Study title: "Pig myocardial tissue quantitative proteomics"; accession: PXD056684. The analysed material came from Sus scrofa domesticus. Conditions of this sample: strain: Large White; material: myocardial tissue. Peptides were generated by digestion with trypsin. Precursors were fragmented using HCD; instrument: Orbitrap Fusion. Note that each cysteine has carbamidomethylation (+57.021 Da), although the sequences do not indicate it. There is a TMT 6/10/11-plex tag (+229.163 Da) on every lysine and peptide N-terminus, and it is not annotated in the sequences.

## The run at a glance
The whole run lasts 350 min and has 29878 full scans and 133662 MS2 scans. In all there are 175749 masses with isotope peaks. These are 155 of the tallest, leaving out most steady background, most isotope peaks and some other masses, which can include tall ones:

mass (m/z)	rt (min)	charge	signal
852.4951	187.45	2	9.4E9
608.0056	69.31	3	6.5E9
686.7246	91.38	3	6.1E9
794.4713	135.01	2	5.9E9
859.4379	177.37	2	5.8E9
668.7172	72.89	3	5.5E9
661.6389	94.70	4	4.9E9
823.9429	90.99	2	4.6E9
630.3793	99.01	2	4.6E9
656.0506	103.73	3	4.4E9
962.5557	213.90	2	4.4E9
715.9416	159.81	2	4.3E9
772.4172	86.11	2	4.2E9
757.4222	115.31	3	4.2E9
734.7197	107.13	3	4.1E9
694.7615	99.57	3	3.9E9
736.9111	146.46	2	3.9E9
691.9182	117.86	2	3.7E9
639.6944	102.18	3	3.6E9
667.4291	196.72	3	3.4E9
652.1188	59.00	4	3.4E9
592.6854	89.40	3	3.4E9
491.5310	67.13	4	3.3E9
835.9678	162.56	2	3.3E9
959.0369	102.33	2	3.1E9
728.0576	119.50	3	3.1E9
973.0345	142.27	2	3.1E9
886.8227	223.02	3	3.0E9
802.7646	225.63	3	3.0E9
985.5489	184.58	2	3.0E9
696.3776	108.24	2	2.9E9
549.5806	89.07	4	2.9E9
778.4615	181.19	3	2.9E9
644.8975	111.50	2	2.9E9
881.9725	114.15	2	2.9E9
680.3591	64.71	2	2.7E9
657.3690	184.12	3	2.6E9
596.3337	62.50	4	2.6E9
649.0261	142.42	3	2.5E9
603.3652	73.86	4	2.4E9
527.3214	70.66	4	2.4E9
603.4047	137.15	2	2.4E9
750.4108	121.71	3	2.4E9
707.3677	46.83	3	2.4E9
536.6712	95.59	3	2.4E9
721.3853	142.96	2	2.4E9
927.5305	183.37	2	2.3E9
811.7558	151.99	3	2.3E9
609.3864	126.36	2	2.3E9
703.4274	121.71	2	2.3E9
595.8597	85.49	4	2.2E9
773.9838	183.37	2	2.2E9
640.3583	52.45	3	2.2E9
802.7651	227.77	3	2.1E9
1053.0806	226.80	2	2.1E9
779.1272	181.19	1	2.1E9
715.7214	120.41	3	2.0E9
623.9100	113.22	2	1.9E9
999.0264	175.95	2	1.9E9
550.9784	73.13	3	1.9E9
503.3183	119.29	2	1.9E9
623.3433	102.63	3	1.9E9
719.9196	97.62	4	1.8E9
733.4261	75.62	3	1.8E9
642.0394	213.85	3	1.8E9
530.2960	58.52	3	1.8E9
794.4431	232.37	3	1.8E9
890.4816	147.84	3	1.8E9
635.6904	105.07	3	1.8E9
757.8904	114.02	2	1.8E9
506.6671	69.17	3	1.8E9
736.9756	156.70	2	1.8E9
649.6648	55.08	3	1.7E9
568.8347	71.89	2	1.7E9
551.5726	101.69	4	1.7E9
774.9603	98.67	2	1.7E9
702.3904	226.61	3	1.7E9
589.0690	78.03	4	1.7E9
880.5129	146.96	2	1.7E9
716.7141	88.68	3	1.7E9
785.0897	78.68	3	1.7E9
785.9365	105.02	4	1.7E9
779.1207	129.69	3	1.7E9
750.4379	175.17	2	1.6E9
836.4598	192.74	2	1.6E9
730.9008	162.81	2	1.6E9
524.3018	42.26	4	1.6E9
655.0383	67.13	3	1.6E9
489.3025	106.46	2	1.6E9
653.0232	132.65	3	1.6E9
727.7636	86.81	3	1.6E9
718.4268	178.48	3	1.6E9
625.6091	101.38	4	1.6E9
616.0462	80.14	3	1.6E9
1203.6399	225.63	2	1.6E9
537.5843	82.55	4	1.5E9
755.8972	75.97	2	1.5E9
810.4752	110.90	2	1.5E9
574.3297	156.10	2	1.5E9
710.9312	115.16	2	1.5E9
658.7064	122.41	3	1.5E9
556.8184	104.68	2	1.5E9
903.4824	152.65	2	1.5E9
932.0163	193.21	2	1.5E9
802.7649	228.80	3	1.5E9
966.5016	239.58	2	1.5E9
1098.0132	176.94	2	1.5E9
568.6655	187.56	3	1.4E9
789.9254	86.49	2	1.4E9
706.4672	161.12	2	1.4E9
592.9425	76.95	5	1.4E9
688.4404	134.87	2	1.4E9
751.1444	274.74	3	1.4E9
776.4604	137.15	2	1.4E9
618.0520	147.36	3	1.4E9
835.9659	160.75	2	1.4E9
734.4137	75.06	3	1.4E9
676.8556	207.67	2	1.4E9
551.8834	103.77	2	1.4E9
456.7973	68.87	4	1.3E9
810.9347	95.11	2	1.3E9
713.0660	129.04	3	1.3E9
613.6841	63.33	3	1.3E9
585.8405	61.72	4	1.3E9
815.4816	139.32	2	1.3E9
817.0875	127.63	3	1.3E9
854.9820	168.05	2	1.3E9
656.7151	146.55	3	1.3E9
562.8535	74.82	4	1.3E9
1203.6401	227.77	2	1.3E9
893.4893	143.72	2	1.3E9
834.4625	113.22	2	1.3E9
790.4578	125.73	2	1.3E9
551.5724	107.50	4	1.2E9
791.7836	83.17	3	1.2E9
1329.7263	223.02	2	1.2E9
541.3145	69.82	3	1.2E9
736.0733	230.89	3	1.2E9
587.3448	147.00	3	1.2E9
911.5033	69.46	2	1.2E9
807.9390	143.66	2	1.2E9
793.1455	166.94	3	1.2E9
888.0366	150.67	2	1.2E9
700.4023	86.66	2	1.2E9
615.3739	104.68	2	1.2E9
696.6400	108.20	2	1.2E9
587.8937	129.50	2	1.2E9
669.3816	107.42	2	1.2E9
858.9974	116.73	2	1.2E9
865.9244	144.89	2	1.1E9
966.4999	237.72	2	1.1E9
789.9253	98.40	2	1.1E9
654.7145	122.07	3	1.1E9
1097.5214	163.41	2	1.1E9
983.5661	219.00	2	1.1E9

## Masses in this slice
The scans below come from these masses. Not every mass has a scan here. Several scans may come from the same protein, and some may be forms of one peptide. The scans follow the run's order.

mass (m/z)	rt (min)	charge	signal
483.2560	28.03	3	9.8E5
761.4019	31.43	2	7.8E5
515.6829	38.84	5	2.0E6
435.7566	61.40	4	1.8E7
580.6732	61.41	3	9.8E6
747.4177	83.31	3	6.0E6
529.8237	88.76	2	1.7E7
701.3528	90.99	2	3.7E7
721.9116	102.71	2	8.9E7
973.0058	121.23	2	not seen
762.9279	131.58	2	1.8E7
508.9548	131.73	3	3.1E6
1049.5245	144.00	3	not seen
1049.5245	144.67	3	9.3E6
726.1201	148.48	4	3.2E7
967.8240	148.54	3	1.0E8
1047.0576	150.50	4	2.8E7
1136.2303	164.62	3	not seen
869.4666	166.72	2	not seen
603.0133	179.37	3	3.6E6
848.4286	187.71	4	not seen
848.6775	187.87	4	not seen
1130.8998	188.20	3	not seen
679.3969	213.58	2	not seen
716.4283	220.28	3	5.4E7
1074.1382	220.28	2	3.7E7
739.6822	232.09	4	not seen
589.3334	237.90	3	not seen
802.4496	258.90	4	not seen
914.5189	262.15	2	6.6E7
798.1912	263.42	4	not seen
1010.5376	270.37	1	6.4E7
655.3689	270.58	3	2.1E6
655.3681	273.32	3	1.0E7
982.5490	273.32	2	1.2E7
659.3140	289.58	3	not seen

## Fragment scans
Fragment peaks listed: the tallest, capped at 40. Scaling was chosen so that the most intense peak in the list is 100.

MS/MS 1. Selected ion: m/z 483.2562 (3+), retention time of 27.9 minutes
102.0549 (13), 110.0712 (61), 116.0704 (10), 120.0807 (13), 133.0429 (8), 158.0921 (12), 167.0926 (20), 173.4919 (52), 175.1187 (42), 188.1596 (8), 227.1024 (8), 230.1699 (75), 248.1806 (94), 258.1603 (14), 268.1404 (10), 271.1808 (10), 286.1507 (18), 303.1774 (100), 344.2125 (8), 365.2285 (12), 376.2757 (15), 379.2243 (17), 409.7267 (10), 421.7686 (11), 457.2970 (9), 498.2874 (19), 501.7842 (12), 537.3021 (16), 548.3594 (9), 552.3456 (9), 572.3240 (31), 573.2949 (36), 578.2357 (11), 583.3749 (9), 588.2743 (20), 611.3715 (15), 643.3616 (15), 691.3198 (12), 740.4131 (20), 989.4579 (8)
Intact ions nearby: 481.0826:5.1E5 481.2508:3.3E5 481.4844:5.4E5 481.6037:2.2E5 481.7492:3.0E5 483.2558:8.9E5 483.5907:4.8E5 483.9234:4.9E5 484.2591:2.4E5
Peak labels: 102.0549 [imm(E)]; 133.0429 [imm(C(cam))]; 158.0921 [y1-NH3]; 175.1187 [y1]; 230.1699 [whole tag]; 258.1603 [b2++]; 286.1507 [y2-NH3]; 303.1774 [y2]; 379.2243 [b4++]; 498.2874 [b2-NH3]; 573.2949 [b7++]; 578.2357 [y4]; 611.3715 [b3-NH3]; 691.3198 [y5]; 740.4131 [b4-NH3]
Best candidate: ERLELCDQR
Certainty: 99%
Runners-up: n/a
From: Ubiquinol-cytochrome c reductase hinge protein (UQCRH, A0A4X1WAN4)

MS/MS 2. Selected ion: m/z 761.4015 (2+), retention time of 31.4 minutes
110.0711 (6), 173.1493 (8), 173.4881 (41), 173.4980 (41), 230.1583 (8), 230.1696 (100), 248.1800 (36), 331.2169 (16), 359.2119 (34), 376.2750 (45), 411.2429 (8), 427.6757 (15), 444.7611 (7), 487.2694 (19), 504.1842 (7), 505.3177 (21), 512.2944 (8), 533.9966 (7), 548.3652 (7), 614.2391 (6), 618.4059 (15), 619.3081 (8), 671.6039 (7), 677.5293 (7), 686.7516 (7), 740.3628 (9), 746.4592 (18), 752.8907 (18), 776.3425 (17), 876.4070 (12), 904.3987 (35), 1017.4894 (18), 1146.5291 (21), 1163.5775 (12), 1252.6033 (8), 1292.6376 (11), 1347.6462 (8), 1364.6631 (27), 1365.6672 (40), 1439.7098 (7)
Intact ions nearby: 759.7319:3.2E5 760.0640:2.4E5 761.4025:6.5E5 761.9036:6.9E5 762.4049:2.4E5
Peak labels: 230.1696 [whole tag]; 331.2169 [a1]; 359.2119 [b1]; 376.2750 [y1]; 487.2694 [b2]; 505.3177 [y2]; 618.4059 [y3]; 619.3081 [a3]; 746.4592 [y4]; 752.8907 [parent-NH3++]; 776.3425 [b4]; 876.4070 [a5]; 904.3987 [b5]; 1017.4894 [b6]; 1146.5291 [b7]; 1163.5775 [y7]
Best candidate: EQCEQIEK
Certainty: 99%
Runners-up: n/a
From: Ubiquinol-cytochrome c reductase hinge protein (UQCRH, A0A4X1WAN4)

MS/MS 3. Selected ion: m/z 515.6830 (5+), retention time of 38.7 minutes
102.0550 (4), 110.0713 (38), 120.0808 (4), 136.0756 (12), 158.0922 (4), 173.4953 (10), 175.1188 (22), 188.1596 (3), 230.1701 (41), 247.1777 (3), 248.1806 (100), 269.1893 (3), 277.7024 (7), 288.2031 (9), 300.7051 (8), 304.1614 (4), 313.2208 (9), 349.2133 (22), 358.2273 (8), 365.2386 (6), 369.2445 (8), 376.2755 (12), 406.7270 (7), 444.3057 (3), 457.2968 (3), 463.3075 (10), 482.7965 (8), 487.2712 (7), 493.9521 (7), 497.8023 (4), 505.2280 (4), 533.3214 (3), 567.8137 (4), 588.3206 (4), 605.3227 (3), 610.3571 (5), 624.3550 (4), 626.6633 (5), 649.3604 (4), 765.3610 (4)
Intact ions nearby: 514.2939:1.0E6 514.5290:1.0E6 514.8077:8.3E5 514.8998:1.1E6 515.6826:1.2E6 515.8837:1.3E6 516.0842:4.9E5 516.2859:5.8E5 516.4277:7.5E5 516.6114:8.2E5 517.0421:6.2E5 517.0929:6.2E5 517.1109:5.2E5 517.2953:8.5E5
Peak labels: -
Best candidate: unknown

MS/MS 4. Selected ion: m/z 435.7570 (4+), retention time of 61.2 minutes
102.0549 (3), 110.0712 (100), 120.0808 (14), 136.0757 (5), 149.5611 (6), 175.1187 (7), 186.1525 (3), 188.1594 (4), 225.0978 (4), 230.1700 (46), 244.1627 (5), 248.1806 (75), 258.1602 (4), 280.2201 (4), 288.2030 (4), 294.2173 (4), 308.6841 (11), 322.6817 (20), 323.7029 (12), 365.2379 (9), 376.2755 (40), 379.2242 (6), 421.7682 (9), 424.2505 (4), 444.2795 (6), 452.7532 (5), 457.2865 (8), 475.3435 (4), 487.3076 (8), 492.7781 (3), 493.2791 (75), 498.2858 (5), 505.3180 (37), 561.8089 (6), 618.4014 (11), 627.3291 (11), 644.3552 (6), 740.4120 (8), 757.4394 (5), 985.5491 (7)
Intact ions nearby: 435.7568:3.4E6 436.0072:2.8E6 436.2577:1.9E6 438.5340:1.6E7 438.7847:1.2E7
Peak labels: 102.0549 [imm(E)]; 110.0712 [imm(H)]; 230.1700 [whole tag]; 258.1602 [b2++]; 322.6817 [b3++]; 376.2755 [y1]; 379.2242 [b4++]; 487.3076 [y2-H2O]; 493.2791 [b6++]; 498.2858 [b2-NH3]; 505.3180 [y2]; 561.8089 [b7++]; 618.4014 [y3]; 627.3291 [b3-NH3]; 644.3552 [b3]; 740.4120 [b4-NH3]; 757.4394 [b4]; 985.5491 [b6]
Best candidate: REELLDHLEK
Certainty: 99%
Runners-up: n/a
From: Tropomodulin-1 (TMOD1, A0A4X1UDZ5)

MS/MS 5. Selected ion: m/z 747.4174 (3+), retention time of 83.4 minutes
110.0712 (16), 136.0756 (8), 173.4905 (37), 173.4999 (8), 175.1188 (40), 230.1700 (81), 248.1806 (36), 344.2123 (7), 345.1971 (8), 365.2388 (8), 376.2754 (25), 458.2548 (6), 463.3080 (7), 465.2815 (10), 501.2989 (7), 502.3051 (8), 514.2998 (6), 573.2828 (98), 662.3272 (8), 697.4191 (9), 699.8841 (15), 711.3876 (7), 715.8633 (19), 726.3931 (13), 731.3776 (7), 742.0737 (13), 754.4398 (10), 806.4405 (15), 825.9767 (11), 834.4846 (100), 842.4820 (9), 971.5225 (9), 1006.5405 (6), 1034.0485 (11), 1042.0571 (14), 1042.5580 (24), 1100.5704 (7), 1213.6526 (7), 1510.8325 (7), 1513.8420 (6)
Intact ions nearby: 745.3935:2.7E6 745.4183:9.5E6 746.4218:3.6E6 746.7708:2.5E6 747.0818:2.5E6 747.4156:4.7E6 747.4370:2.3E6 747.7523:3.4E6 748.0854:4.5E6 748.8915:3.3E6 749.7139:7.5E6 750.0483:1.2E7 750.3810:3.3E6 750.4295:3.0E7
Peak labels: 175.1188 [y1]; 230.1700 [whole tag]; 344.2123 [b1]; 458.2548 [b2]; 514.2998 [b5++]; 573.2828 [b3]; 699.8841 [b8++]; 726.3931 [y6-NH3]; 806.4405 [b10++]; 825.9767 [y12-NH3++]; 834.4846 [y12++]; 842.4820 [y7]; 971.5225 [y8]; 1100.5704 [y9]; 1213.6526 [y10]
Best candidate: NNDPKLEEVNLNNIR
Certainty: 99%
Runners-up: n/a
From: Tropomodulin-1 (TMOD1, A0A4X1UDZ5)

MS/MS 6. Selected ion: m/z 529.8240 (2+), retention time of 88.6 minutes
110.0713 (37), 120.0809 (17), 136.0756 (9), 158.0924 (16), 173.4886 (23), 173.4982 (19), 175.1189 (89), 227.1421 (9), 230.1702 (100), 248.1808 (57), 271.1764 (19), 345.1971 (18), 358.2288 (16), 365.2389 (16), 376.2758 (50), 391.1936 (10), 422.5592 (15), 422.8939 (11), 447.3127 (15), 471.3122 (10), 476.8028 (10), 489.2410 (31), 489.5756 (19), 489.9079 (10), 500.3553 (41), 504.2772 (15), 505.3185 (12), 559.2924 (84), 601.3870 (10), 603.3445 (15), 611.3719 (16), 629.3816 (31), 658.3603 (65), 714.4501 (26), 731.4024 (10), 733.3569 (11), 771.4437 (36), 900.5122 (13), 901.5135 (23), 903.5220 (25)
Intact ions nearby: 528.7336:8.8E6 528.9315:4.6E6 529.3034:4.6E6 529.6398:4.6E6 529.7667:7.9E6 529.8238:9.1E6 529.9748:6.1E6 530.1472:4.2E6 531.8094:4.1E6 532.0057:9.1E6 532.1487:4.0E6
Peak labels: 158.0924 [y1-NH3]; 175.1189 [y1]; 230.1702 [whole tag]; 271.1764 [y2-NH3]; 345.1971 [b1]; 500.3553 [y4]; 559.2924 [b3]; 658.3603 [b4]; 714.4501 [y6]; 771.4437 [b5]
Best candidate: DVDVILR
Certainty: 95%
Runners-up: n/a
From: Palmitoyl-protein thioesterase ABHD10, mitochondrial (A0A8D1CBL3)

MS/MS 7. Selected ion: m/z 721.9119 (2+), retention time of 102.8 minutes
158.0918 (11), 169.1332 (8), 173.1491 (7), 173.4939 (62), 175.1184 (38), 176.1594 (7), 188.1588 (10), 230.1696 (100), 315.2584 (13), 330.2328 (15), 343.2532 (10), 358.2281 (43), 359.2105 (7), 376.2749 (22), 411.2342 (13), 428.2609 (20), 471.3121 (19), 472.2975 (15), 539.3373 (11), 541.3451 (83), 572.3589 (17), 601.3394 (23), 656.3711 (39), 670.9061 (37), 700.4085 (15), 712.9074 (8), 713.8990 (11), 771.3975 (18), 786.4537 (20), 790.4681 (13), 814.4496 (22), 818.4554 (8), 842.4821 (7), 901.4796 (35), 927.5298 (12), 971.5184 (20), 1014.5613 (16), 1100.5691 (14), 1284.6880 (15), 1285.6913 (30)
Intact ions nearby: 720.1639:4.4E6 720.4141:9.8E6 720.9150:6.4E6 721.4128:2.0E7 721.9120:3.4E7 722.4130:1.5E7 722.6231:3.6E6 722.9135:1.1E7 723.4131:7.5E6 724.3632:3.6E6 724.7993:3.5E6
Against scan 5, the neutral mass is about 797.42 Da lighter. The peaks in common include scan 5's y1, y7, y8 and y9.
Peak labels: 158.0918 [y1-NH3]; 175.1184 [y1]; 230.1696 [whole tag]; 315.2584 [a1]; 343.2532 [b1]; 472.2975 [b2]; 601.3394 [b3]; 700.4085 [b4]; 712.9074 [parent-H2O++]; 786.4537 [a5]; 814.4496 [b5]; 842.4821 [y7]; 927.5298 [b6]; 971.5184 [y8]; 1100.5691 [y9]
Best candidate: LEEVNLNNIR
Certainty: 99%
Runners-up: n/a
From: Tropomodulin-1 (TMOD1, A0A4X1UDZ5)

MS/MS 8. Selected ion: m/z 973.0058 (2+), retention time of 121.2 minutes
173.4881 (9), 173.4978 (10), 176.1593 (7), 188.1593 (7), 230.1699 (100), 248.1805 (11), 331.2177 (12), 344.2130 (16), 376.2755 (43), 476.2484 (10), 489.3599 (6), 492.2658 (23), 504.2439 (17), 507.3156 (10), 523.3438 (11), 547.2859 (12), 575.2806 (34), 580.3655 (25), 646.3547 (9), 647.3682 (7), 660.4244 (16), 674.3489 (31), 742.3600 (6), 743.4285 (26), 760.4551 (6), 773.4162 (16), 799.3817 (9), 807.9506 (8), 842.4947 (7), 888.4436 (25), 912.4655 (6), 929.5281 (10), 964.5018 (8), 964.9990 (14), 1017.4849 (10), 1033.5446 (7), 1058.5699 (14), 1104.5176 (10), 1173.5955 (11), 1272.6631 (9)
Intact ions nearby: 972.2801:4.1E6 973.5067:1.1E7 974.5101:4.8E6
Peak labels: 230.1699 [whole tag]; 376.2755 [y1]; 489.3599 [y2]; 492.2658 [b2]; 660.4244 [y4]; 742.3600 [b4]; 799.3817 [b5]; 912.4655 [b6]; 964.5018 [parent-NH3++]; 964.9990 [parent-NH3++ 13C]; 1033.5446 [y8]; 1272.6631 [y11-H2O]
Best candidate: FDYSGIGNSDGNLK
Certainty: 99%
Runners-up: n/a
From: Palmitoyl-protein thioesterase ABHD10, mitochondrial (A0A8D1CBL3)
Probably co-isolated: NCAVVDESVYGFK/2 at m/z 973.51, with 504.2439 [b2]; 523.3438 [y2]; 575.2806 [b3]; 580.3655 [y3]; 674.3489 [b4]; 743.4285 [y4]; 773.4162 [b5]; 842.4947 [y5]; 888.4436 [b6]; 929.5281 [y6]; 1017.4849 [b7]; 1058.5699 [y7]; 1104.5176 [b8]; 1173.5955 [y8]

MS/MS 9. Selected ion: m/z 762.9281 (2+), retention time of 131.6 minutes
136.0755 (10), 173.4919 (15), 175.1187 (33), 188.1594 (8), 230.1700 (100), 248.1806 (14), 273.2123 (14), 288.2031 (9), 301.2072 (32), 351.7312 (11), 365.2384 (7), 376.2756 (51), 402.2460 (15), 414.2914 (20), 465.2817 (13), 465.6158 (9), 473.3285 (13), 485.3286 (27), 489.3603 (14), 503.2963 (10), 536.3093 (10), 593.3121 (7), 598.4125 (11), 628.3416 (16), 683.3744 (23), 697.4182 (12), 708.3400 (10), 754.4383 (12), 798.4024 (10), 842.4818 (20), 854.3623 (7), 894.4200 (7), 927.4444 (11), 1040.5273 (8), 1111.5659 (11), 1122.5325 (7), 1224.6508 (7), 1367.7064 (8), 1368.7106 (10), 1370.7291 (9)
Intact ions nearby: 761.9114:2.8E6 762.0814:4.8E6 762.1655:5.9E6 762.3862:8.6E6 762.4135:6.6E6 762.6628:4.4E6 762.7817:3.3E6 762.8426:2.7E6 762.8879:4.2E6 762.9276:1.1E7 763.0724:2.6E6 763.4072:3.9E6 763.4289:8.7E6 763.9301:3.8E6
Peak labels: 230.1700 [whole tag]; 273.2123 [a1]; 301.2072 [b1]; 376.2756 [y1]; 414.2914 [b2]; 485.3286 [b3]; 536.3093 [y2]; 598.4125 [b4]; 683.3744 [y3]; 798.4024 [y4]; 842.4818 [b6]; 927.4444 [y5]; 1040.5273 [y6]; 1111.5659 [y7]; 1224.6508 [y8]
Best candidate: ALAIEDFCK
Certainty: 99%
Runners-up: n/a
From: Palmitoyl-protein thioesterase ABHD10, mitochondrial (A0A8D1CBL3)

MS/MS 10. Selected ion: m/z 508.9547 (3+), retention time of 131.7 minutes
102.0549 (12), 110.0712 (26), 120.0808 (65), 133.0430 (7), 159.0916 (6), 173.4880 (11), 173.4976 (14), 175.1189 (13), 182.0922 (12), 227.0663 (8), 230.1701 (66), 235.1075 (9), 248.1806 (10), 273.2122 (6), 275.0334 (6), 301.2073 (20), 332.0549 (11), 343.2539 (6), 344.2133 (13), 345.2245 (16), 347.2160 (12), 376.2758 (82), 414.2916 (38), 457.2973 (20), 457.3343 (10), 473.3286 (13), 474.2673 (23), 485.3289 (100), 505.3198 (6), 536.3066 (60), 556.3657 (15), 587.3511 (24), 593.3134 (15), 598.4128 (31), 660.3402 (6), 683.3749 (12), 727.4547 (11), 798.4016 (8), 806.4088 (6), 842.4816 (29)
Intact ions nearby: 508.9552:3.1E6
The same neutral mass as scan 9, in a different charge state and at about the same time. The peaks in common include scan 9's b2, b3, b4, b6, y1, y2, y3 and y4.
Peak labels: 102.0549 [imm(E)]; 120.0808 [imm(F)]; 133.0430 [imm(C(cam))]; 230.1701 [whole tag]; 273.2122 [a1]; 301.2073 [b1]; 376.2758 [y1]; 414.2916 [b2]; 457.3343 [a3]; 485.3289 [b3]; 536.3066 [y2]; 598.4128 [b4]; 683.3749 [y3]; 727.4547 [b5]; 798.4016 [y4]; 842.4816 [b6]
Best candidate: ALAIEDFCK
Certainty: 99%
Runners-up: n/a
From: Palmitoyl-protein thioesterase ABHD10, mitochondrial (A0A8D1CBL3)

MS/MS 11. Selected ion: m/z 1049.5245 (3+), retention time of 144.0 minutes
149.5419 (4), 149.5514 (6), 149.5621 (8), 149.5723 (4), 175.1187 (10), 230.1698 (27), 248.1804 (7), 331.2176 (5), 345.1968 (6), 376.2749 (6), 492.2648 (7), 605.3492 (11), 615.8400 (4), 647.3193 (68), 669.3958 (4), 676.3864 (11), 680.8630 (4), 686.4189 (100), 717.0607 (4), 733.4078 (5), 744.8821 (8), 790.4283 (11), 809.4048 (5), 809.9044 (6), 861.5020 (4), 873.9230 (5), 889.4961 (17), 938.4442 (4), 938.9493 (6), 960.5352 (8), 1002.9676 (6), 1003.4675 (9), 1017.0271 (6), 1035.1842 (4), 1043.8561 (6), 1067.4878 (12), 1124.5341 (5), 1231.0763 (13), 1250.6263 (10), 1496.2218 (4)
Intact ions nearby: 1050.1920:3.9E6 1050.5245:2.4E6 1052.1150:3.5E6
Peak labels: 175.1187 [y1]; 230.1698 [whole tag]; 331.2176 [b1]; 615.8400 [b8++]; 647.3193 [b5]; 669.3958 [y6-NH3]; 686.4189 [y6]; 744.8821 [b10++]; 809.4048 [b11++]; 809.9044 [b11++ 13C]; 873.9230 [b12++]; 938.4442 [b13++]; 938.9493 [b13++ 13C]; 1002.9676 [b14++]; 1003.4675 [b14++ 13C]; 1043.8561 [parent-NH3+++]; 1067.4878 [b15++]; 1231.0763 [b18++]; 1250.6263 [y19++]
Best candidate: TGSGDPKEEEEEEEELVDPLTTVR
Certainty: 90%
Runners-up: n/a
From: Ubiquinol-cytochrome c reductase hinge protein (UQCRH, A0A4X1WAN4)

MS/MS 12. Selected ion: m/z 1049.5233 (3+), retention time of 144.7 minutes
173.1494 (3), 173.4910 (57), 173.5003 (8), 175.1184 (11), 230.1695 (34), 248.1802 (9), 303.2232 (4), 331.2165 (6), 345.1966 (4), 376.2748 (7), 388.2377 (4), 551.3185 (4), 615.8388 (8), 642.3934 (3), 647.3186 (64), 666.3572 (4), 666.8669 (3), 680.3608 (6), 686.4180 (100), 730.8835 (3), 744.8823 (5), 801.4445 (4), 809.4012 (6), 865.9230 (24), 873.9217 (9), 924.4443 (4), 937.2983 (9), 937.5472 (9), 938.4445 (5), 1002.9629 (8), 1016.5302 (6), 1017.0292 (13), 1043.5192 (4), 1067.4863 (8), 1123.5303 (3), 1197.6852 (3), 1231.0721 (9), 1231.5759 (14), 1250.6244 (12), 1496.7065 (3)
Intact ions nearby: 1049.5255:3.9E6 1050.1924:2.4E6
The same precursor as scan 11. Recurring here: that scan's b12++, b13++, b14++, b15++, b18++, y1, y6 and y19++.
Peak labels: 175.1184 [y1]; 230.1695 [whole tag]; 303.2232 [a1]; 331.2165 [b1]; 388.2377 [b2]; 551.3185 [b7++]; 615.8388 [b8++]; 647.3186 [b5]; 680.3608 [b9++]; 686.4180 [y6]; 744.8823 [b10++]; 801.4445 [y7]; 809.4012 [b11++]; 873.9217 [b12++]; 938.4445 [b13++]; 1002.9629 [b14++]; 1043.5192 [parent-H2O+++]; 1067.4863 [b15++]; 1231.0721 [b18++]; 1231.5759 [b18++ 13C]; 1250.6244 [y19++]
Best candidate: TGSGDPKEEEEEEEELVDPLTTVR
Certainty: 99%
Runners-up: n/a
From: Ubiquinol-cytochrome c reductase hinge protein (UQCRH, A0A4X1WAN4)

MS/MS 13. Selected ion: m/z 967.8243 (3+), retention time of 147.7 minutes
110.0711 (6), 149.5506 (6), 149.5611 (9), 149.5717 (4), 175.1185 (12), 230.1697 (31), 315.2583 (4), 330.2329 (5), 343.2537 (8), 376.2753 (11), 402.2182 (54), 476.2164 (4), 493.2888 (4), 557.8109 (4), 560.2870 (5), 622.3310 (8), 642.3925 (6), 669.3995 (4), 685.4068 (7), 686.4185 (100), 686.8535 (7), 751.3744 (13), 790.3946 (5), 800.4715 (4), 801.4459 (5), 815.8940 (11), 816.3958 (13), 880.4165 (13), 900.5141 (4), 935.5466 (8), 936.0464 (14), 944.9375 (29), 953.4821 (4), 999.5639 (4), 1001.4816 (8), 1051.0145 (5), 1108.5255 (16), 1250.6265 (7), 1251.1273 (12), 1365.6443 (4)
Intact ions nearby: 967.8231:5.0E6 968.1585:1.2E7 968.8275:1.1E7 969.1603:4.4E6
Relative to scan 12, the neutral mass is about 245.10 Da lighter. Shared peaks include scan 12's y1, y6, y7 and y19++. Moved by the same mass, divided by the ion's charge: scan 12's b5 to 402.2182 (b2 here), b8++ to 493.2888 (b5++ here), b9++ to 557.8109 (b6++ here), b10++ to 622.3310 (b7++ here), b11++ to 686.8535 (b8++ here).
Peak labels: 175.1185 [y1]; 230.1697 [whole tag]; 402.2182 [b2]; 493.2888 [b5++]; 557.8109 [b6++]; 622.3310 [b7++]; 686.4185 [y6]; 686.8535 [b8++]; 751.3744 [b9++]; 801.4459 [y7]; 815.8940 [b10++]; 816.3958 [b10++ 13C]; 880.4165 [b11++]; 900.5141 [y8]; 944.9375 [b12++]; 1001.4816 [b13++]; 1051.0145 [b14++]; 1108.5255 [b15++]; 1250.6265 [y19++]; 1251.1273 [y19++ 13C]
Best candidate: GDPKEEEEEEEELVDPLTTVR
Certainty: 99%
Runners-up: n/a
From: Ubiquinol-cytochrome c reductase hinge protein (UQCRH, A0A4X1WAN4)

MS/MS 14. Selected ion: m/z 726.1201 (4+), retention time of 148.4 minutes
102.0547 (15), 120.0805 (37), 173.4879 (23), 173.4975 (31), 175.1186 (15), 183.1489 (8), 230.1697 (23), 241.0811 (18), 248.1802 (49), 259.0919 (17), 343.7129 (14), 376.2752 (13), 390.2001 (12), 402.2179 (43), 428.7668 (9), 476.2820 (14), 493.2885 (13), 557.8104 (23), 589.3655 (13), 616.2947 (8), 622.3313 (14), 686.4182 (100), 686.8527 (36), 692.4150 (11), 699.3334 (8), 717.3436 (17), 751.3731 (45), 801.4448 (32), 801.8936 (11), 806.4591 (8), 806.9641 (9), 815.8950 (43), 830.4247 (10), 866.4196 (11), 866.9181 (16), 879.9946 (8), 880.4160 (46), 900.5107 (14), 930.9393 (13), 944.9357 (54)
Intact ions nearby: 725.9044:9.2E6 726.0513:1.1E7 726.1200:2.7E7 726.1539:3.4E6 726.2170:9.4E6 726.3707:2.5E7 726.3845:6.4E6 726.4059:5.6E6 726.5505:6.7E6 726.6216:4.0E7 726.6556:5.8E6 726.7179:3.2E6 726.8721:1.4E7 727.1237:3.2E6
The same neutral mass as scan 13, at another charge. The peaks in common include that scan's b9++, b10++, b11++, b12++, y1, y6, y7 and y8.
Peak labels: 102.0547 [imm(E)]; 175.1186 [y1]; 230.1697 [whole tag]; 241.0811 [int EE-H2O]; 259.0919 [int EE]; 343.7129 [y6++]; 402.2179 [b2]; 428.7668 [b4++]; 476.2820 [y4]; 493.2885 [b5++]; 557.8104 [b6++]; 589.3655 [y5]; 622.3313 [b7++]; 686.4182 [y6]; 686.8527 [b8++]; 751.3731 [b9++]; 801.4448 [y7]; 815.8950 [b10++]; 880.4160 [b11++]; 900.5107 [y8]; 944.9357 [b12++]
Best candidate: GDPKEEEEEEEELVDPLTTVR
Certainty: 99%
Runners-up: n/a
From: Ubiquinol-cytochrome c reductase hinge protein (UQCRH, A0A4X1WAN4)

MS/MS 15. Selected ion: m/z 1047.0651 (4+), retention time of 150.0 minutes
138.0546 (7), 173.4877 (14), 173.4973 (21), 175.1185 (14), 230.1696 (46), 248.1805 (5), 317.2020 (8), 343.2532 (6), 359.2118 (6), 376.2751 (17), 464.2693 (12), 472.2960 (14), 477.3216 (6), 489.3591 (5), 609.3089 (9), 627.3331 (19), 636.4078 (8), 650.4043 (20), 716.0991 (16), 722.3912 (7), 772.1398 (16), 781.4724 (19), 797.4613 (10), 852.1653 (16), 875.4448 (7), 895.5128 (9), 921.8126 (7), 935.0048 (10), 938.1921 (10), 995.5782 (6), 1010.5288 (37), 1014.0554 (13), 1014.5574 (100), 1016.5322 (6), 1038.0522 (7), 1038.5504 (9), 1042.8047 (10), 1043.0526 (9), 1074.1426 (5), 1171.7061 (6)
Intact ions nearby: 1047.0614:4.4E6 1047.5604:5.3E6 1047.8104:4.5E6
Peak labels: 175.1185 [y1]; 230.1696 [whole tag]; 359.2118 [b1]; 650.4043 [b8++]; 716.0991 [b13+++]; 781.4724 [b15+++]; 852.1653 [b17+++]; 875.4448 [y7]; 938.1921 [b19+++]; 1042.8047 [parent-NH3++++]; 1043.0526 [parent-NH3++++ 13C]; 1171.7061 [b15++]
Best candidate: EGLNSVIKPTQYKPVPDEEPNATDVEETLER
Certainty: 90%
Runners-up: n/a
From: Tropomodulin-1 (TMOD1, A0A4X1UDZ5)

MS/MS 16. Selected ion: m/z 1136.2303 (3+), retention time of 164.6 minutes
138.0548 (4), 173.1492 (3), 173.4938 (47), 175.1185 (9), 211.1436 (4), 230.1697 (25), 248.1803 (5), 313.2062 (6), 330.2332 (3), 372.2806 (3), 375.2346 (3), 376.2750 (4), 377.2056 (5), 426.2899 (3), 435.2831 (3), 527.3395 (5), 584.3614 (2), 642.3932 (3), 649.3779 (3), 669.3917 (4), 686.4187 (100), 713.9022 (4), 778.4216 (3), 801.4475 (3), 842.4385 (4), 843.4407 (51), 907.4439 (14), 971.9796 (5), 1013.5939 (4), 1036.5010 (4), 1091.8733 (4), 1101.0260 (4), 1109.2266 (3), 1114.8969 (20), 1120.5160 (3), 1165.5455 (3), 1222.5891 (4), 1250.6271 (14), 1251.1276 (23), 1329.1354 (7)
Compared with scan 11, the neutral mass is about 260.12 Da heavier. The peaks in common include that scan's y1, y6 and y19++. Moved by the same mass: scan 11's b5 to 907.4439 (b7 here).
Peak labels: 175.1185 [y1]; 230.1697 [whole tag]; 375.2346 [y3]; 377.2056 [b1]; 426.2899 [b2-CH4SO]; 527.3395 [b3-CH4SO]; 584.3614 [b4-CH4SO]; 669.3917 [y6-NH3]; 686.4187 [y6]; 801.4475 [y7]; 843.4407 [b7-CH4SO]; 907.4439 [b7]; 1013.5939 [y9]; 1114.8969 [parent-CH4SO+++]; 1250.6271 [y19++]; 1251.1276 [y19++ 13C]
Best candidate: M(ox)LTGSGDPKEEEEEEEELVDPLTTVR
Certainty: 90%
Runners-up: n/a
From: Ubiquinol-cytochrome c reductase hinge protein (UQCRH, A0A4X1WAN4)

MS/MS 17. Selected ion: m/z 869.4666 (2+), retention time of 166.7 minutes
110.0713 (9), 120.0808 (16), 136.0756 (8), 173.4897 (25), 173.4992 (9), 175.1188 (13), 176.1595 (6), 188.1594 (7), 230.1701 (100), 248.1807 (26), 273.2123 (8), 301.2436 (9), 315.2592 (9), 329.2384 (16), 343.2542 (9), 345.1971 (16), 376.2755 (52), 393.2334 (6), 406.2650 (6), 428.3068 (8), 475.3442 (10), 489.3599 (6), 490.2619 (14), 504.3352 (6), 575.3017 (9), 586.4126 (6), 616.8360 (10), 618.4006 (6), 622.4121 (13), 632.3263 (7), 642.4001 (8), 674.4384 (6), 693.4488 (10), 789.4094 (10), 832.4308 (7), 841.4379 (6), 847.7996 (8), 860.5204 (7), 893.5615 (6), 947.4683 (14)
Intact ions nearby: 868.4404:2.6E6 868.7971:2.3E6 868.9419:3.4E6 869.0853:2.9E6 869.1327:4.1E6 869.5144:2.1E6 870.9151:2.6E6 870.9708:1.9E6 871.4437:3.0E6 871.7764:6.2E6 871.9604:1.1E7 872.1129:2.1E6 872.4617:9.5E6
Peak labels: -
Best candidate: unassigned

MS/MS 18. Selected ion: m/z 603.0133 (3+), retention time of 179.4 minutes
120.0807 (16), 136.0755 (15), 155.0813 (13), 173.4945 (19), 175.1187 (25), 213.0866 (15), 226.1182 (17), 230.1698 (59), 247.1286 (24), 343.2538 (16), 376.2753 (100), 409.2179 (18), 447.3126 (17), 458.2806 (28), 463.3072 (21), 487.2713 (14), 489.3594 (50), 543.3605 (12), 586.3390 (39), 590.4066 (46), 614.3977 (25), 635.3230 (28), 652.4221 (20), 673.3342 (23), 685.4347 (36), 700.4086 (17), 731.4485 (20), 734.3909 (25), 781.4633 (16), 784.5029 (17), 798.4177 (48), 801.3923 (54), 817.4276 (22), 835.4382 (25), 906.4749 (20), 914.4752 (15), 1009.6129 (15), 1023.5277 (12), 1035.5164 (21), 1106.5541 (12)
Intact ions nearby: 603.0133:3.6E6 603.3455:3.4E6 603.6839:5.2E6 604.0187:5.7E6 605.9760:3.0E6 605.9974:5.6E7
Peak labels: 175.1187 [y1]; 226.1182 [int PGA]; 230.1698 [whole tag]; 343.2538 [b1]; 458.2806 [b2]; 543.3605 [y5]; 586.3390 [b3]; 614.3977 [y6]; 685.4347 [y7]; 784.5029 [y8]; 798.4177 [b5]; 1009.6129 [y11]; 1023.5277 [b8]
Best candidate: LDQPDPGAVAAAAILR
Certainty: 99%
Runners-up: n/a
From: Triokinase/FMN cyclase (TKFC, F1RKQ4)

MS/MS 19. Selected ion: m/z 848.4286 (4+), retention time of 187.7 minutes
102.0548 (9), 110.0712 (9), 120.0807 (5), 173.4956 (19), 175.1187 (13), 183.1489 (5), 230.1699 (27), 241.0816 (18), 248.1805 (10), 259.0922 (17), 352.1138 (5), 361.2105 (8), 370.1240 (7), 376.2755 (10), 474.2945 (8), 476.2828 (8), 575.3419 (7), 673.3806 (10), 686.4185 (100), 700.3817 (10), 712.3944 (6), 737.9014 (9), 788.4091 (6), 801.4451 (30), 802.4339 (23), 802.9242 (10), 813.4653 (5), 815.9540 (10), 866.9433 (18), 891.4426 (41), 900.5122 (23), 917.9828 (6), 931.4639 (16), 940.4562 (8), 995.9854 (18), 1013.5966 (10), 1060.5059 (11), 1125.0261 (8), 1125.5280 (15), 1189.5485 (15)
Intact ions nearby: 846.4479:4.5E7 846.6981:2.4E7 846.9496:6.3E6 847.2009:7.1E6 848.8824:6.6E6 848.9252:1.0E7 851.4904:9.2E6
Relative to scan 16, the neutral mass is about 15.98 Da lighter. Recurring here: scan 16's y1, y6, y7 and y9. Moved by the same mass: that scan's b7 to 891.4426.
Peak labels: 102.0548 [imm(E)]; 175.1187 [y1]; 230.1699 [whole tag]; 241.0816 [int EE-H2O]; 259.0922 [int EE]; 361.2105 [b1]; 474.2945 [b2]; 476.2828 [y4]; 575.3419 [b3]; 673.3806 [b9++]; 686.4185 [y6]; 737.9014 [b10++]; 801.4451 [y7]; 866.9433 [b12++]; 891.4426 [b7]; 900.5122 [y8]; 931.4639 [b13++]; 995.9854 [b14++]; 1013.5966 [y9]; 1060.5059 [b15++]; 1125.0261 [b16++]; 1125.5280 [b16++ 13C]; 1189.5485 [b17++]
Best candidate: MLTGSGDPKEEEEEEEELVDPLTTVR
Certainty: 99%
Runners-up: n/a
From: Ubiquinol-cytochrome c reductase hinge protein (UQCRH, A0A4X1WAN4)

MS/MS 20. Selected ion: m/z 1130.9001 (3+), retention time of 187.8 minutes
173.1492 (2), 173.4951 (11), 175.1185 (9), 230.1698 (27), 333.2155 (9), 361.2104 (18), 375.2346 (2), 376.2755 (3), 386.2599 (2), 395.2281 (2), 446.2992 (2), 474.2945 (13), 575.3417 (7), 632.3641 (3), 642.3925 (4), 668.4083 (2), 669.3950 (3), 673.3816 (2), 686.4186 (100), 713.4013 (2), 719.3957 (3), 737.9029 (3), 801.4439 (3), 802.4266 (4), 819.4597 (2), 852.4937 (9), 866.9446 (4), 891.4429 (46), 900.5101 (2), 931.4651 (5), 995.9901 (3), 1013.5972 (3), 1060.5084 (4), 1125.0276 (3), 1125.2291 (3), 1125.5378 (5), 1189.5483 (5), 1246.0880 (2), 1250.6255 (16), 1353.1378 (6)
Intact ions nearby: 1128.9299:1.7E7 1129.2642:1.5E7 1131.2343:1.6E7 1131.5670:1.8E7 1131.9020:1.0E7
The same neutral mass as scan 19, at another charge and at about the same time. Shared peaks include scan 19's b15++, b16++, b17++, y1, y6, y7, y8 and y9.
Peak labels: 175.1185 [y1]; 230.1698 [whole tag]; 333.2155 [a1]; 361.2104 [b1]; 375.2346 [y3]; 446.2992 [a2]; 474.2945 [b2]; 575.3417 [b3]; 632.3641 [b4]; 668.4083 [y6-H2O]; 669.3950 [y6-NH3]; 673.3816 [b9++]; 686.4186 [y6]; 713.4013 [int PKEE]; 719.3957 [b5]; 737.9029 [b10++]; 801.4439 [y7]; 802.4266 [b11++]; 866.9446 [b12++]; 891.4429 [b7]; 900.5101 [y8]; 931.4651 [b13++]; 995.9901 [b14++]; 1013.5972 [y9]; 1060.5084 [b15++]; 1125.0276 [b16++]; 1125.2291 [parent-NH3+++]; 1125.5378 [b16++ 13C]; 1189.5483 [b17++]; 1246.0880 [b18++]; 1250.6255 [y19++]; 1353.1378 [b20++]
Best candidate: MLTGSGDPKEEEEEEEELVDPLTTVR
Certainty: 99%
Runners-up: n/a
From: Ubiquinol-cytochrome c reductase hinge protein (UQCRH, A0A4X1WAN4)

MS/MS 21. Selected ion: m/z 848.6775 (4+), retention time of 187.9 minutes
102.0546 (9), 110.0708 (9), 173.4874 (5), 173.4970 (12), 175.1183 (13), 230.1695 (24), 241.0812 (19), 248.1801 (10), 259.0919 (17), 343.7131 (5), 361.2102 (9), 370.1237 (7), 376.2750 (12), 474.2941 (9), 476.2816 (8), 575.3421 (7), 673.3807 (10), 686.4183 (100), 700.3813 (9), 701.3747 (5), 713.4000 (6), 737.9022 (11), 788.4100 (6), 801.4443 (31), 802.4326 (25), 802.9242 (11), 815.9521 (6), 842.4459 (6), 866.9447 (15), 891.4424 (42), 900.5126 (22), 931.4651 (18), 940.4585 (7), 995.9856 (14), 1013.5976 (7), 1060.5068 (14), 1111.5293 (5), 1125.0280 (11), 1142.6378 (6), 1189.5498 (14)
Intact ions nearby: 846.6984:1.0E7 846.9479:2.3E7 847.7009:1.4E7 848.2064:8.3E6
Peak labels: 102.0546 [imm(E)]; 175.1183 [y1]; 230.1695 [whole tag]; 241.0812 [int EE-H2O]; 259.0919 [int EE]; 343.7131 [y6++]; 361.2102 [b1]; 474.2941 [b2]; 476.2816 [y4]; 575.3421 [b3]; 673.3807 [b9++]; 686.4183 [y6]; 713.4000 [int PKEE]; 737.9022 [b10++]; 801.4443 [y7]; 842.4459 [int PKEEE]; 866.9447 [b12++]; 891.4424 [b7]; 900.5126 [y8]; 931.4651 [b13++]; 995.9856 [b14++]; 1013.5976 [y9]; 1060.5068 [b15++]; 1125.0280 [b16++]; 1142.6378 [y10]; 1189.5498 [b17++]
Best candidate: MLTGSGDPKEEEEEEEELVDPLTTVR isolated at M+1
Certainty: 99%
Runners-up: n/a
From: Ubiquinol-cytochrome c reductase hinge protein (UQCRH, A0A4X1WAN4)

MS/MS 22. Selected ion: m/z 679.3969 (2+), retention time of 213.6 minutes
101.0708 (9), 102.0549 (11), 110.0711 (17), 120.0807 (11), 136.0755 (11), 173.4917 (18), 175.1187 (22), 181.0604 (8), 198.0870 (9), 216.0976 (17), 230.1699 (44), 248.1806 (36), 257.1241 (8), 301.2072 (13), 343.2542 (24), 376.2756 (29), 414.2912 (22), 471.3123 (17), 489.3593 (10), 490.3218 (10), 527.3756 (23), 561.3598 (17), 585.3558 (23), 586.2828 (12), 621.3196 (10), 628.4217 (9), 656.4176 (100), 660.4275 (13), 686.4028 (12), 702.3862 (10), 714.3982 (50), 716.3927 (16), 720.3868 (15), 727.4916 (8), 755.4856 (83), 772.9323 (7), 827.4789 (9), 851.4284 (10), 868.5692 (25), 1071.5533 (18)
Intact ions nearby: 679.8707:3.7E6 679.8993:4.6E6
Peak labels: 101.0708 [imm(Q)]; 102.0549 [imm(E)]; 230.1699 [whole tag]; 257.1241 [y3-H2O]; 301.2072 [b1]; 414.2912 [b2]; 527.3756 [b3]; 586.2828 [y6-NH3]; 628.4217 [a4]; 656.4176 [b4]; 727.4916 [a5]; 755.4856 [b5]; 868.5692 [b6]
Best candidate: AILEVLQSQGA
Certainty: 99%
Runners-up: n/a
From: Triokinase/FMN cyclase (TKFC, F1RKQ4)

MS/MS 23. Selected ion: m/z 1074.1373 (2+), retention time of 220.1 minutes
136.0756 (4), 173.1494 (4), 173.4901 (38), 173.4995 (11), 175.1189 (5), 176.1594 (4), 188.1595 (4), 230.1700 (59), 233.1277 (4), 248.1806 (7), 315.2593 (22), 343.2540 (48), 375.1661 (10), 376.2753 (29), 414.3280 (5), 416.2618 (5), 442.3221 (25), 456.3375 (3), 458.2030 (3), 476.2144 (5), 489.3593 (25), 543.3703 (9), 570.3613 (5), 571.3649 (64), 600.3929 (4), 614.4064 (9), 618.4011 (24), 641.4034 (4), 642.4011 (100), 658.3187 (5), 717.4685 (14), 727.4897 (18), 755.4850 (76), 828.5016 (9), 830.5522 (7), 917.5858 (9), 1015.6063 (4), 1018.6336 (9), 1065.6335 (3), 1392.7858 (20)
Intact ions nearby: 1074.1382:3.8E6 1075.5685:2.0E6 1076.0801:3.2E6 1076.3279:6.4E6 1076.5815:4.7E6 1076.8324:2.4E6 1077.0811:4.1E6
Peak labels: 136.0756 [imm(Y)]; 230.1700 [whole tag]; 315.2593 [a1]; 343.2540 [b1]; 375.1661 [int PYN]; 376.2753 [y1]; 414.3280 [a2]; 442.3221 [b2]; 476.2144 [int PYNT]; 489.3593 [y2]; 543.3703 [a3]; 571.3649 [b3]; 600.3929 [y3-H2O]; 614.4064 [a4]; 618.4011 [y3]; 642.4011 [b4]; 717.4685 [y4]; 727.4897 [a5]; 755.4850 [b5]; 830.5522 [y5]; 917.5858 [y6]; 1015.6063 [b7]; 1018.6336 [y7]; 1065.6335 [parent-NH3++]; 1392.7858 [y10]
Best candidate: LVEALPYNTSLVELK
Certainty: 99%
Runners-up: n/a
From: Tropomodulin-1 (TMOD1, A0A4X1UDZ5)

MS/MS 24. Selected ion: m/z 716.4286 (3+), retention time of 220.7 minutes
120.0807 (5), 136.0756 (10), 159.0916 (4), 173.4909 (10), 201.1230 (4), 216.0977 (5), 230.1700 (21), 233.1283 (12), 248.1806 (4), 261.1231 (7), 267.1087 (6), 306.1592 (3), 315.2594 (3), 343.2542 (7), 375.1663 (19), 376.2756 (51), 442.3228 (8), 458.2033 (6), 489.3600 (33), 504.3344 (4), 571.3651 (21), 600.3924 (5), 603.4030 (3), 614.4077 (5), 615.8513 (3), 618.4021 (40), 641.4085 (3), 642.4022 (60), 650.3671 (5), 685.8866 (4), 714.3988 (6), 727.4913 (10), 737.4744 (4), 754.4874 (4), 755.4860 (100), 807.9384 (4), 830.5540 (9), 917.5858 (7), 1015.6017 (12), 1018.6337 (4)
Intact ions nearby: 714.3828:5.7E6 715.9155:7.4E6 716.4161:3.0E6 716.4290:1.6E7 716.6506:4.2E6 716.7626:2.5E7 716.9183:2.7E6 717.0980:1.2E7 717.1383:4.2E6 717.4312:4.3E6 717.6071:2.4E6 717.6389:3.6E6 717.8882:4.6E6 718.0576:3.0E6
Same neutral mass as scan 23, in a different charge state. The peaks in common include that scan's b5, b7, y1, y2, y3, y5, y6 and y7.
Peak labels: 136.0756 [imm(Y)]; 201.1230 [int SL]; 216.0977 [int NT]; 230.1700 [whole tag]; 233.1283 [int PY-CO]; 261.1231 [int PY]; 315.2594 [a1]; 343.2542 [b1]; 375.1663 [int PYN]; 376.2756 [y1]; 442.3228 [b2]; 489.3600 [y2]; 571.3651 [b3]; 600.3924 [y3-H2O]; 614.4077 [a4]; 618.4021 [y3]; 642.4022 [b4]; 727.4913 [a5]; 737.4744 [b5-H2O]; 755.4860 [b5]; 830.5540 [y5]; 917.5858 [y6]; 1015.6017 [b7]; 1018.6337 [y7]
Best candidate: LVEALPYNTSLVELK
Certainty: 99%
Runners-up: n/a
From: Tropomodulin-1 (TMOD1, A0A4X1UDZ5)

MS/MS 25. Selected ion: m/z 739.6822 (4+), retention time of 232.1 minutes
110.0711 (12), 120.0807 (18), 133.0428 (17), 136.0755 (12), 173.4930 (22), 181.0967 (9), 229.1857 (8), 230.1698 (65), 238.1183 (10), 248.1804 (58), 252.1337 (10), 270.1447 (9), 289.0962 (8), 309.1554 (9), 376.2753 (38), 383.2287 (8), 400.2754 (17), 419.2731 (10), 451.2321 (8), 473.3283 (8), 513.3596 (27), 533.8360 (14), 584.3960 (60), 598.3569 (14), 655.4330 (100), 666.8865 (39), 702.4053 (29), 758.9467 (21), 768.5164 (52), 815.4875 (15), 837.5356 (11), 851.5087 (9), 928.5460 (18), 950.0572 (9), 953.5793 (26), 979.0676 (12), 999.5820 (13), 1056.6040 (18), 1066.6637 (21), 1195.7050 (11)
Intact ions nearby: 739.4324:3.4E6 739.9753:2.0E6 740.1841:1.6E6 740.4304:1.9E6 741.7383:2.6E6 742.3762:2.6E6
Peak labels: -
Best candidate: no confident match

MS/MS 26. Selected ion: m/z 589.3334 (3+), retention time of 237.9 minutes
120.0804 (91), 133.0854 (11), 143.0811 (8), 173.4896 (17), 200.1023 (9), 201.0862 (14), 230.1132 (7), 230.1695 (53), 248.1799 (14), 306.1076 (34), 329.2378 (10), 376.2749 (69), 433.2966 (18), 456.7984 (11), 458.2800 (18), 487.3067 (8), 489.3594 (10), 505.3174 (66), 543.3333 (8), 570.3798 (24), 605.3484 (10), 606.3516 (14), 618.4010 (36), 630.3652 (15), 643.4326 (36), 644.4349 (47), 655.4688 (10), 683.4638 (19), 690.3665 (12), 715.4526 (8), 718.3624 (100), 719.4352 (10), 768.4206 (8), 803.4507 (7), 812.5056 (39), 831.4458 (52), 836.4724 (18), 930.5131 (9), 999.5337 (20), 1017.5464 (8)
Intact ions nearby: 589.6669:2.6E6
Peak labels: 230.1695 [whole tag]; 329.2378 [b1]; 376.2749 [y1]; 458.2800 [b2]; 487.3067 [y2-H2O]; 505.3174 [y2]; 618.4010 [y3]; 690.3665 [a4]; 718.3624 [b4]; 803.4507 [a5]; 831.4458 [b5]; 836.4724 [y5]; 930.5131 [b6]; 999.5337 [b7-H2O]; 1017.5464 [b7]
Best candidate: VEMEIVSMLEK
Certainty: 99%
Runners-up: n/a
From: Tropomodulin-1 (TMOD1, A0A4X1UDZ5)

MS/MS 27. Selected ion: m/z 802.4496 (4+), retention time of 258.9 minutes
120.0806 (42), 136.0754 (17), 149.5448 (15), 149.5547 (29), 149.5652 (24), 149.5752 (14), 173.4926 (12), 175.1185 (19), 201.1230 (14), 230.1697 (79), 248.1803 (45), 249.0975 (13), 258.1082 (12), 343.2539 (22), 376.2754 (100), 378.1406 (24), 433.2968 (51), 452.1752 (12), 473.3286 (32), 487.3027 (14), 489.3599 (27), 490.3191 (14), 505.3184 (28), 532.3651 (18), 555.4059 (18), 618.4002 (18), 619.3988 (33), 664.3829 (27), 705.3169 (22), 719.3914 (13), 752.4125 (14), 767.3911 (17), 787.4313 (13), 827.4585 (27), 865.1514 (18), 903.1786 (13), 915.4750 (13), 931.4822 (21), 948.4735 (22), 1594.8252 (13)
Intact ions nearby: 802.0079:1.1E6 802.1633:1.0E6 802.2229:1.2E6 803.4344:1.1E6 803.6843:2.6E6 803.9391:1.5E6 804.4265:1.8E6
Peak labels: 230.1697 [whole tag]; 343.2539 [b1]; 376.2754 [y1]; 487.3027 [y2-H2O]; 505.3184 [y2]; 618.4002 [y3]; 619.3988 [y3 13C]; 915.4750 [b6]
Best candidate: IDNQSQPLGNKVEMEIVSM(ox)LEK isolated at M+1
Certainty: 40%
Runners-up: IDNQSQPLGNKVEM(ox)EIVSMLEK isolated at M+1 (35%)
From: Tropomodulin-1 (TMOD1, A0A4X1UDZ5), if the peptide is right

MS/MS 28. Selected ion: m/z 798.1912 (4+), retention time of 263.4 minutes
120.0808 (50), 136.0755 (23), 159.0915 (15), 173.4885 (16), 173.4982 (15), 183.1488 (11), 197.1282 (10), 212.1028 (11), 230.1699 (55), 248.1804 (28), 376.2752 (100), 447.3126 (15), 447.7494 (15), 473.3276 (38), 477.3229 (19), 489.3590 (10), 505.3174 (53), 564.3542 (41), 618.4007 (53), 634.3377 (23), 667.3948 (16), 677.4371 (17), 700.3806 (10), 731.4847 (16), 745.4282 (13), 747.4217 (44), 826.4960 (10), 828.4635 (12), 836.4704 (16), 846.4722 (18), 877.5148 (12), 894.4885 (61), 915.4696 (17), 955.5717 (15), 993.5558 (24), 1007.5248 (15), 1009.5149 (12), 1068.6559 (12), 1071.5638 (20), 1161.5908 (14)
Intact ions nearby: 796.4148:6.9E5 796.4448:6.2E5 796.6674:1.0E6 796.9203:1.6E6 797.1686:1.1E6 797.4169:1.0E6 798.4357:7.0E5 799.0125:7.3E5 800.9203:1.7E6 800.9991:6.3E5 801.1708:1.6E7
Against scan 26, the neutral mass is about 1423.76 Da heavier. Recurring here: that scan's y1, y2, y3 and y5.
Peak labels: 230.1699 [whole tag]; 376.2752 [y1]; 505.3174 [y2]; 618.4007 [y3]; 700.3806 [b4]; 836.4704 [y5]; 915.4696 [b6]; 1071.5638 [b15++]
Best candidate: IDNQSQPLGNKVEMEIVSMLEK
Certainty: 90%
Runners-up: n/a
From: Tropomodulin-1 (TMOD1, A0A4X1UDZ5)

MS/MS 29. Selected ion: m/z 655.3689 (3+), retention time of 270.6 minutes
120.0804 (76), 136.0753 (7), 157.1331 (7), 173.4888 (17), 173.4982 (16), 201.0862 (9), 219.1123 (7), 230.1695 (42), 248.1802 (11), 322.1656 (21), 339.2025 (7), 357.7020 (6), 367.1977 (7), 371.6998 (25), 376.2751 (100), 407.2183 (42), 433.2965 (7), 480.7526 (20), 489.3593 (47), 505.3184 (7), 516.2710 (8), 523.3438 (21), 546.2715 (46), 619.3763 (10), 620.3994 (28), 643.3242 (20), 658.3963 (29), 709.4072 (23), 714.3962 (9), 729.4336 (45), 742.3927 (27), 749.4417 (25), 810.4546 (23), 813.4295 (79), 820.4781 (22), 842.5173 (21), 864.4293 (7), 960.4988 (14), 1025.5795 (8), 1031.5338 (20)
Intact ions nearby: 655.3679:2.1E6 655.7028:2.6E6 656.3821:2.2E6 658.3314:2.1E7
Peak labels: 120.0804 [imm(F)]; 201.0862 [int AE]; 219.1123 [int AF]; 230.1695 [whole tag]; 376.2751 [y1]; 489.3593 [y2]; 546.2715 [b3]; 620.3994 [y3]; 643.3242 [b4]; 714.3962 [a5]; 742.3927 [b5]; 749.4417 [y4]; 813.4295 [b6]; 820.4781 [y5]; 960.4988 [b7]; 1031.5338 [b8]
Best candidate: SNDPVAFALAEMLK
Certainty: 99%
Runners-up: n/a
From: Tropomodulin-1 (TMOD1, A0A4X1UDZ5)

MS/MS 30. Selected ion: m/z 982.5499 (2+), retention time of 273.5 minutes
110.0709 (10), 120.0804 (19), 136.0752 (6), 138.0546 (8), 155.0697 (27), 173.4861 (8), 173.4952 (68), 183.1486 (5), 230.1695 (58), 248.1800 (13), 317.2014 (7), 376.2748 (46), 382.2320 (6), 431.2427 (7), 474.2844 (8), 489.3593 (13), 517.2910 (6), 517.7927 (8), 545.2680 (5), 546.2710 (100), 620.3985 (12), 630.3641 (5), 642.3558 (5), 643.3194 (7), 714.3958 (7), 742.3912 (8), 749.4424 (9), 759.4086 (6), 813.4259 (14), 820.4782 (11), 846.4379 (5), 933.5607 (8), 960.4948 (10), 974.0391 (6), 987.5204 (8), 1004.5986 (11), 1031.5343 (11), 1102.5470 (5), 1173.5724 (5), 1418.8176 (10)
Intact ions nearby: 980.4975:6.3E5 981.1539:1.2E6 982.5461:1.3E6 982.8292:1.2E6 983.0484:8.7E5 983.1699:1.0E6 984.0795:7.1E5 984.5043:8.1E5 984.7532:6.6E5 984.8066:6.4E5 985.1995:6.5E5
The same neutral mass as scan 29, at another charge, but 3 min later. The peaks in common include scan 29's b6, b7, b8, y1, y2, y3, y4 and y5.
Peak labels: 120.0804 [imm(F)]; 230.1695 [whole tag]; 317.2014 [b1]; 376.2748 [y1]; 431.2427 [b2]; 489.3593 [y2]; 546.2710 [b3]; 620.3985 [y3]; 643.3194 [b4]; 714.3958 [a5]; 742.3912 [b5]; 749.4424 [y4]; 813.4259 [b6]; 820.4782 [y5]; 933.5607 [y6]; 960.4948 [b7]; 974.0391 [parent-NH3++]; 1004.5986 [y7]; 1031.5343 [b8]; 1418.8176 [y11]
Best candidate: SNDPVAFALAEMLK
Certainty: 99%
Runners-up: n/a
From: Tropomodulin-1 (TMOD1, A0A4X1UDZ5)

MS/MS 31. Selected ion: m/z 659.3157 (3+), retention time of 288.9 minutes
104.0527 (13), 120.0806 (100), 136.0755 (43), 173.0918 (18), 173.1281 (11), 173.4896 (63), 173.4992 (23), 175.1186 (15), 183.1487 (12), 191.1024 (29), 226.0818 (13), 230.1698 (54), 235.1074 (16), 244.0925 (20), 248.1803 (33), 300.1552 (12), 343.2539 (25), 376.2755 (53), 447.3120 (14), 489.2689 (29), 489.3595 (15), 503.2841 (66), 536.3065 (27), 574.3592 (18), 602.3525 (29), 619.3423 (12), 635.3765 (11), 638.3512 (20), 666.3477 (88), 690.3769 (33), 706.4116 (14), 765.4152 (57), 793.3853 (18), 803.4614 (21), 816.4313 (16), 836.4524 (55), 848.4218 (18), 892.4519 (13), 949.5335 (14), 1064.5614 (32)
Peak labels: -
Best candidate: no peptide assigned
A peptide near this m/z would explain some peaks: FGANAILGVSLAVCK/3 at m/z 660.06, with 376.2755 [y1]; 536.3065 [y2]; 619.3423 [b4]; 635.3765 [y3]; 690.3769 [b5]; 706.4116 [y4]; 803.4614 [b6]

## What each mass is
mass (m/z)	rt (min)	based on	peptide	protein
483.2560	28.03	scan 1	ERLELCDQR	UQCRH
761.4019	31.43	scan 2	EQCEQIEK	UQCRH
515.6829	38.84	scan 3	no label	-
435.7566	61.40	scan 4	REELLDHLEK	TMOD1
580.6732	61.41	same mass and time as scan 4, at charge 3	REELLDHLEK	TMOD1
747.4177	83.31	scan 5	NNDPKLEEVNLNNIR	TMOD1
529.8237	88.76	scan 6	DVDVILR	Palmitoyl-protein thioesterase ABHD10, mitochondrial (A0A8D1CBL3)
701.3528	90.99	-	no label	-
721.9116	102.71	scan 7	LEEVNLNNIR	TMOD1
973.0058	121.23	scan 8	FDYSGIGNSDGNLK	Palmitoyl-protein thioesterase ABHD10, mitochondrial (A0A8D1CBL3)
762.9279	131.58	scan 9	ALAIEDFCK	Palmitoyl-protein thioesterase ABHD10, mitochondrial (A0A8D1CBL3)
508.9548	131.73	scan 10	ALAIEDFCK	Palmitoyl-protein thioesterase ABHD10, mitochondrial (A0A8D1CBL3)
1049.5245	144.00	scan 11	TGSGDPKEEEEEEEELVDPLTTVR	UQCRH
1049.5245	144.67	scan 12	TGSGDPKEEEEEEEELVDPLTTVR	UQCRH
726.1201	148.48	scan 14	GDPKEEEEEEEELVDPLTTVR	UQCRH
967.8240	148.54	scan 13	GDPKEEEEEEEELVDPLTTVR	UQCRH
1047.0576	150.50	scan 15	EGLNSVIKPTQYKPVPDEEPNATDVEETLER	TMOD1
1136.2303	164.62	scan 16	M(ox)LTGSGDPKEEEEEEEELVDPLTTVR	UQCRH
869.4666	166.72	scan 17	no label	-
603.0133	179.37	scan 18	LDQPDPGAVAAAAILR	TKFC
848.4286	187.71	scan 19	MLTGSGDPKEEEEEEEELVDPLTTVR	UQCRH
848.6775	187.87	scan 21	MLTGSGDPKEEEEEEEELVDPLTTVR isolated at M+1	UQCRH
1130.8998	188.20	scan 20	MLTGSGDPKEEEEEEEELVDPLTTVR	UQCRH
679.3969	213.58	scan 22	AILEVLQSQGA	TKFC
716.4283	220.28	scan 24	LVEALPYNTSLVELK	TMOD1
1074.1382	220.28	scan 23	LVEALPYNTSLVELK	TMOD1
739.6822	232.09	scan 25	no label	-
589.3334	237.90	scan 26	VEMEIVSMLEK	TMOD1
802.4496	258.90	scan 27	IDNQSQPLGNKVEMEIVSM(ox)LEK isolated at M+1 (only a guess)	TMOD1, if the peptide is right
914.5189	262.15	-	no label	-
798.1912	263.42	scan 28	IDNQSQPLGNKVEMEIVSMLEK	TMOD1
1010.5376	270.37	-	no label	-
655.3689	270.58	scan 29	SNDPVAFALAEMLK	TMOD1
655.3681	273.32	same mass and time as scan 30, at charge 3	SNDPVAFALAEMLK	TMOD1
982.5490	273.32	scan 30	SNDPVAFALAEMLK	TMOD1
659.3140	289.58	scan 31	no label	-

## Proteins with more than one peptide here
- Scans 1, 2, 11, 12, 13, 14, 16, 19, 20 and 21: 5 peptides of Ubiquinol-cytochrome c reductase hinge protein (UQCRH, A0A4X1WAN4). These scans cover residues 9-42 and 48-56 of its 95 residues.
- Scans 4, 5, 7, 15, 23, 24, 26, 28, 29 and 30: 8 peptides of Tropomodulin-1 (TMOD1, A0A4X1UDZ5). These scans cover residues 64-73, 159-189, 192-206, 236-249 and 272-308 of its 359 residues. Scan 27 may belong here too.
- Scans 6, 8, 9 and 10: 3 peptides of Palmitoyl-protein thioesterase ABHD10, mitochondrial (A0A8D1CBL3). These scans cover residues 97-105, 114-127 and 272-278 of its 310 residues.
- Scans 18 and 22: 2 peptides of Triokinase/FMN cyclase (TKFC, F1RKQ4). These scans cover residues 553-579 of its 579 residues.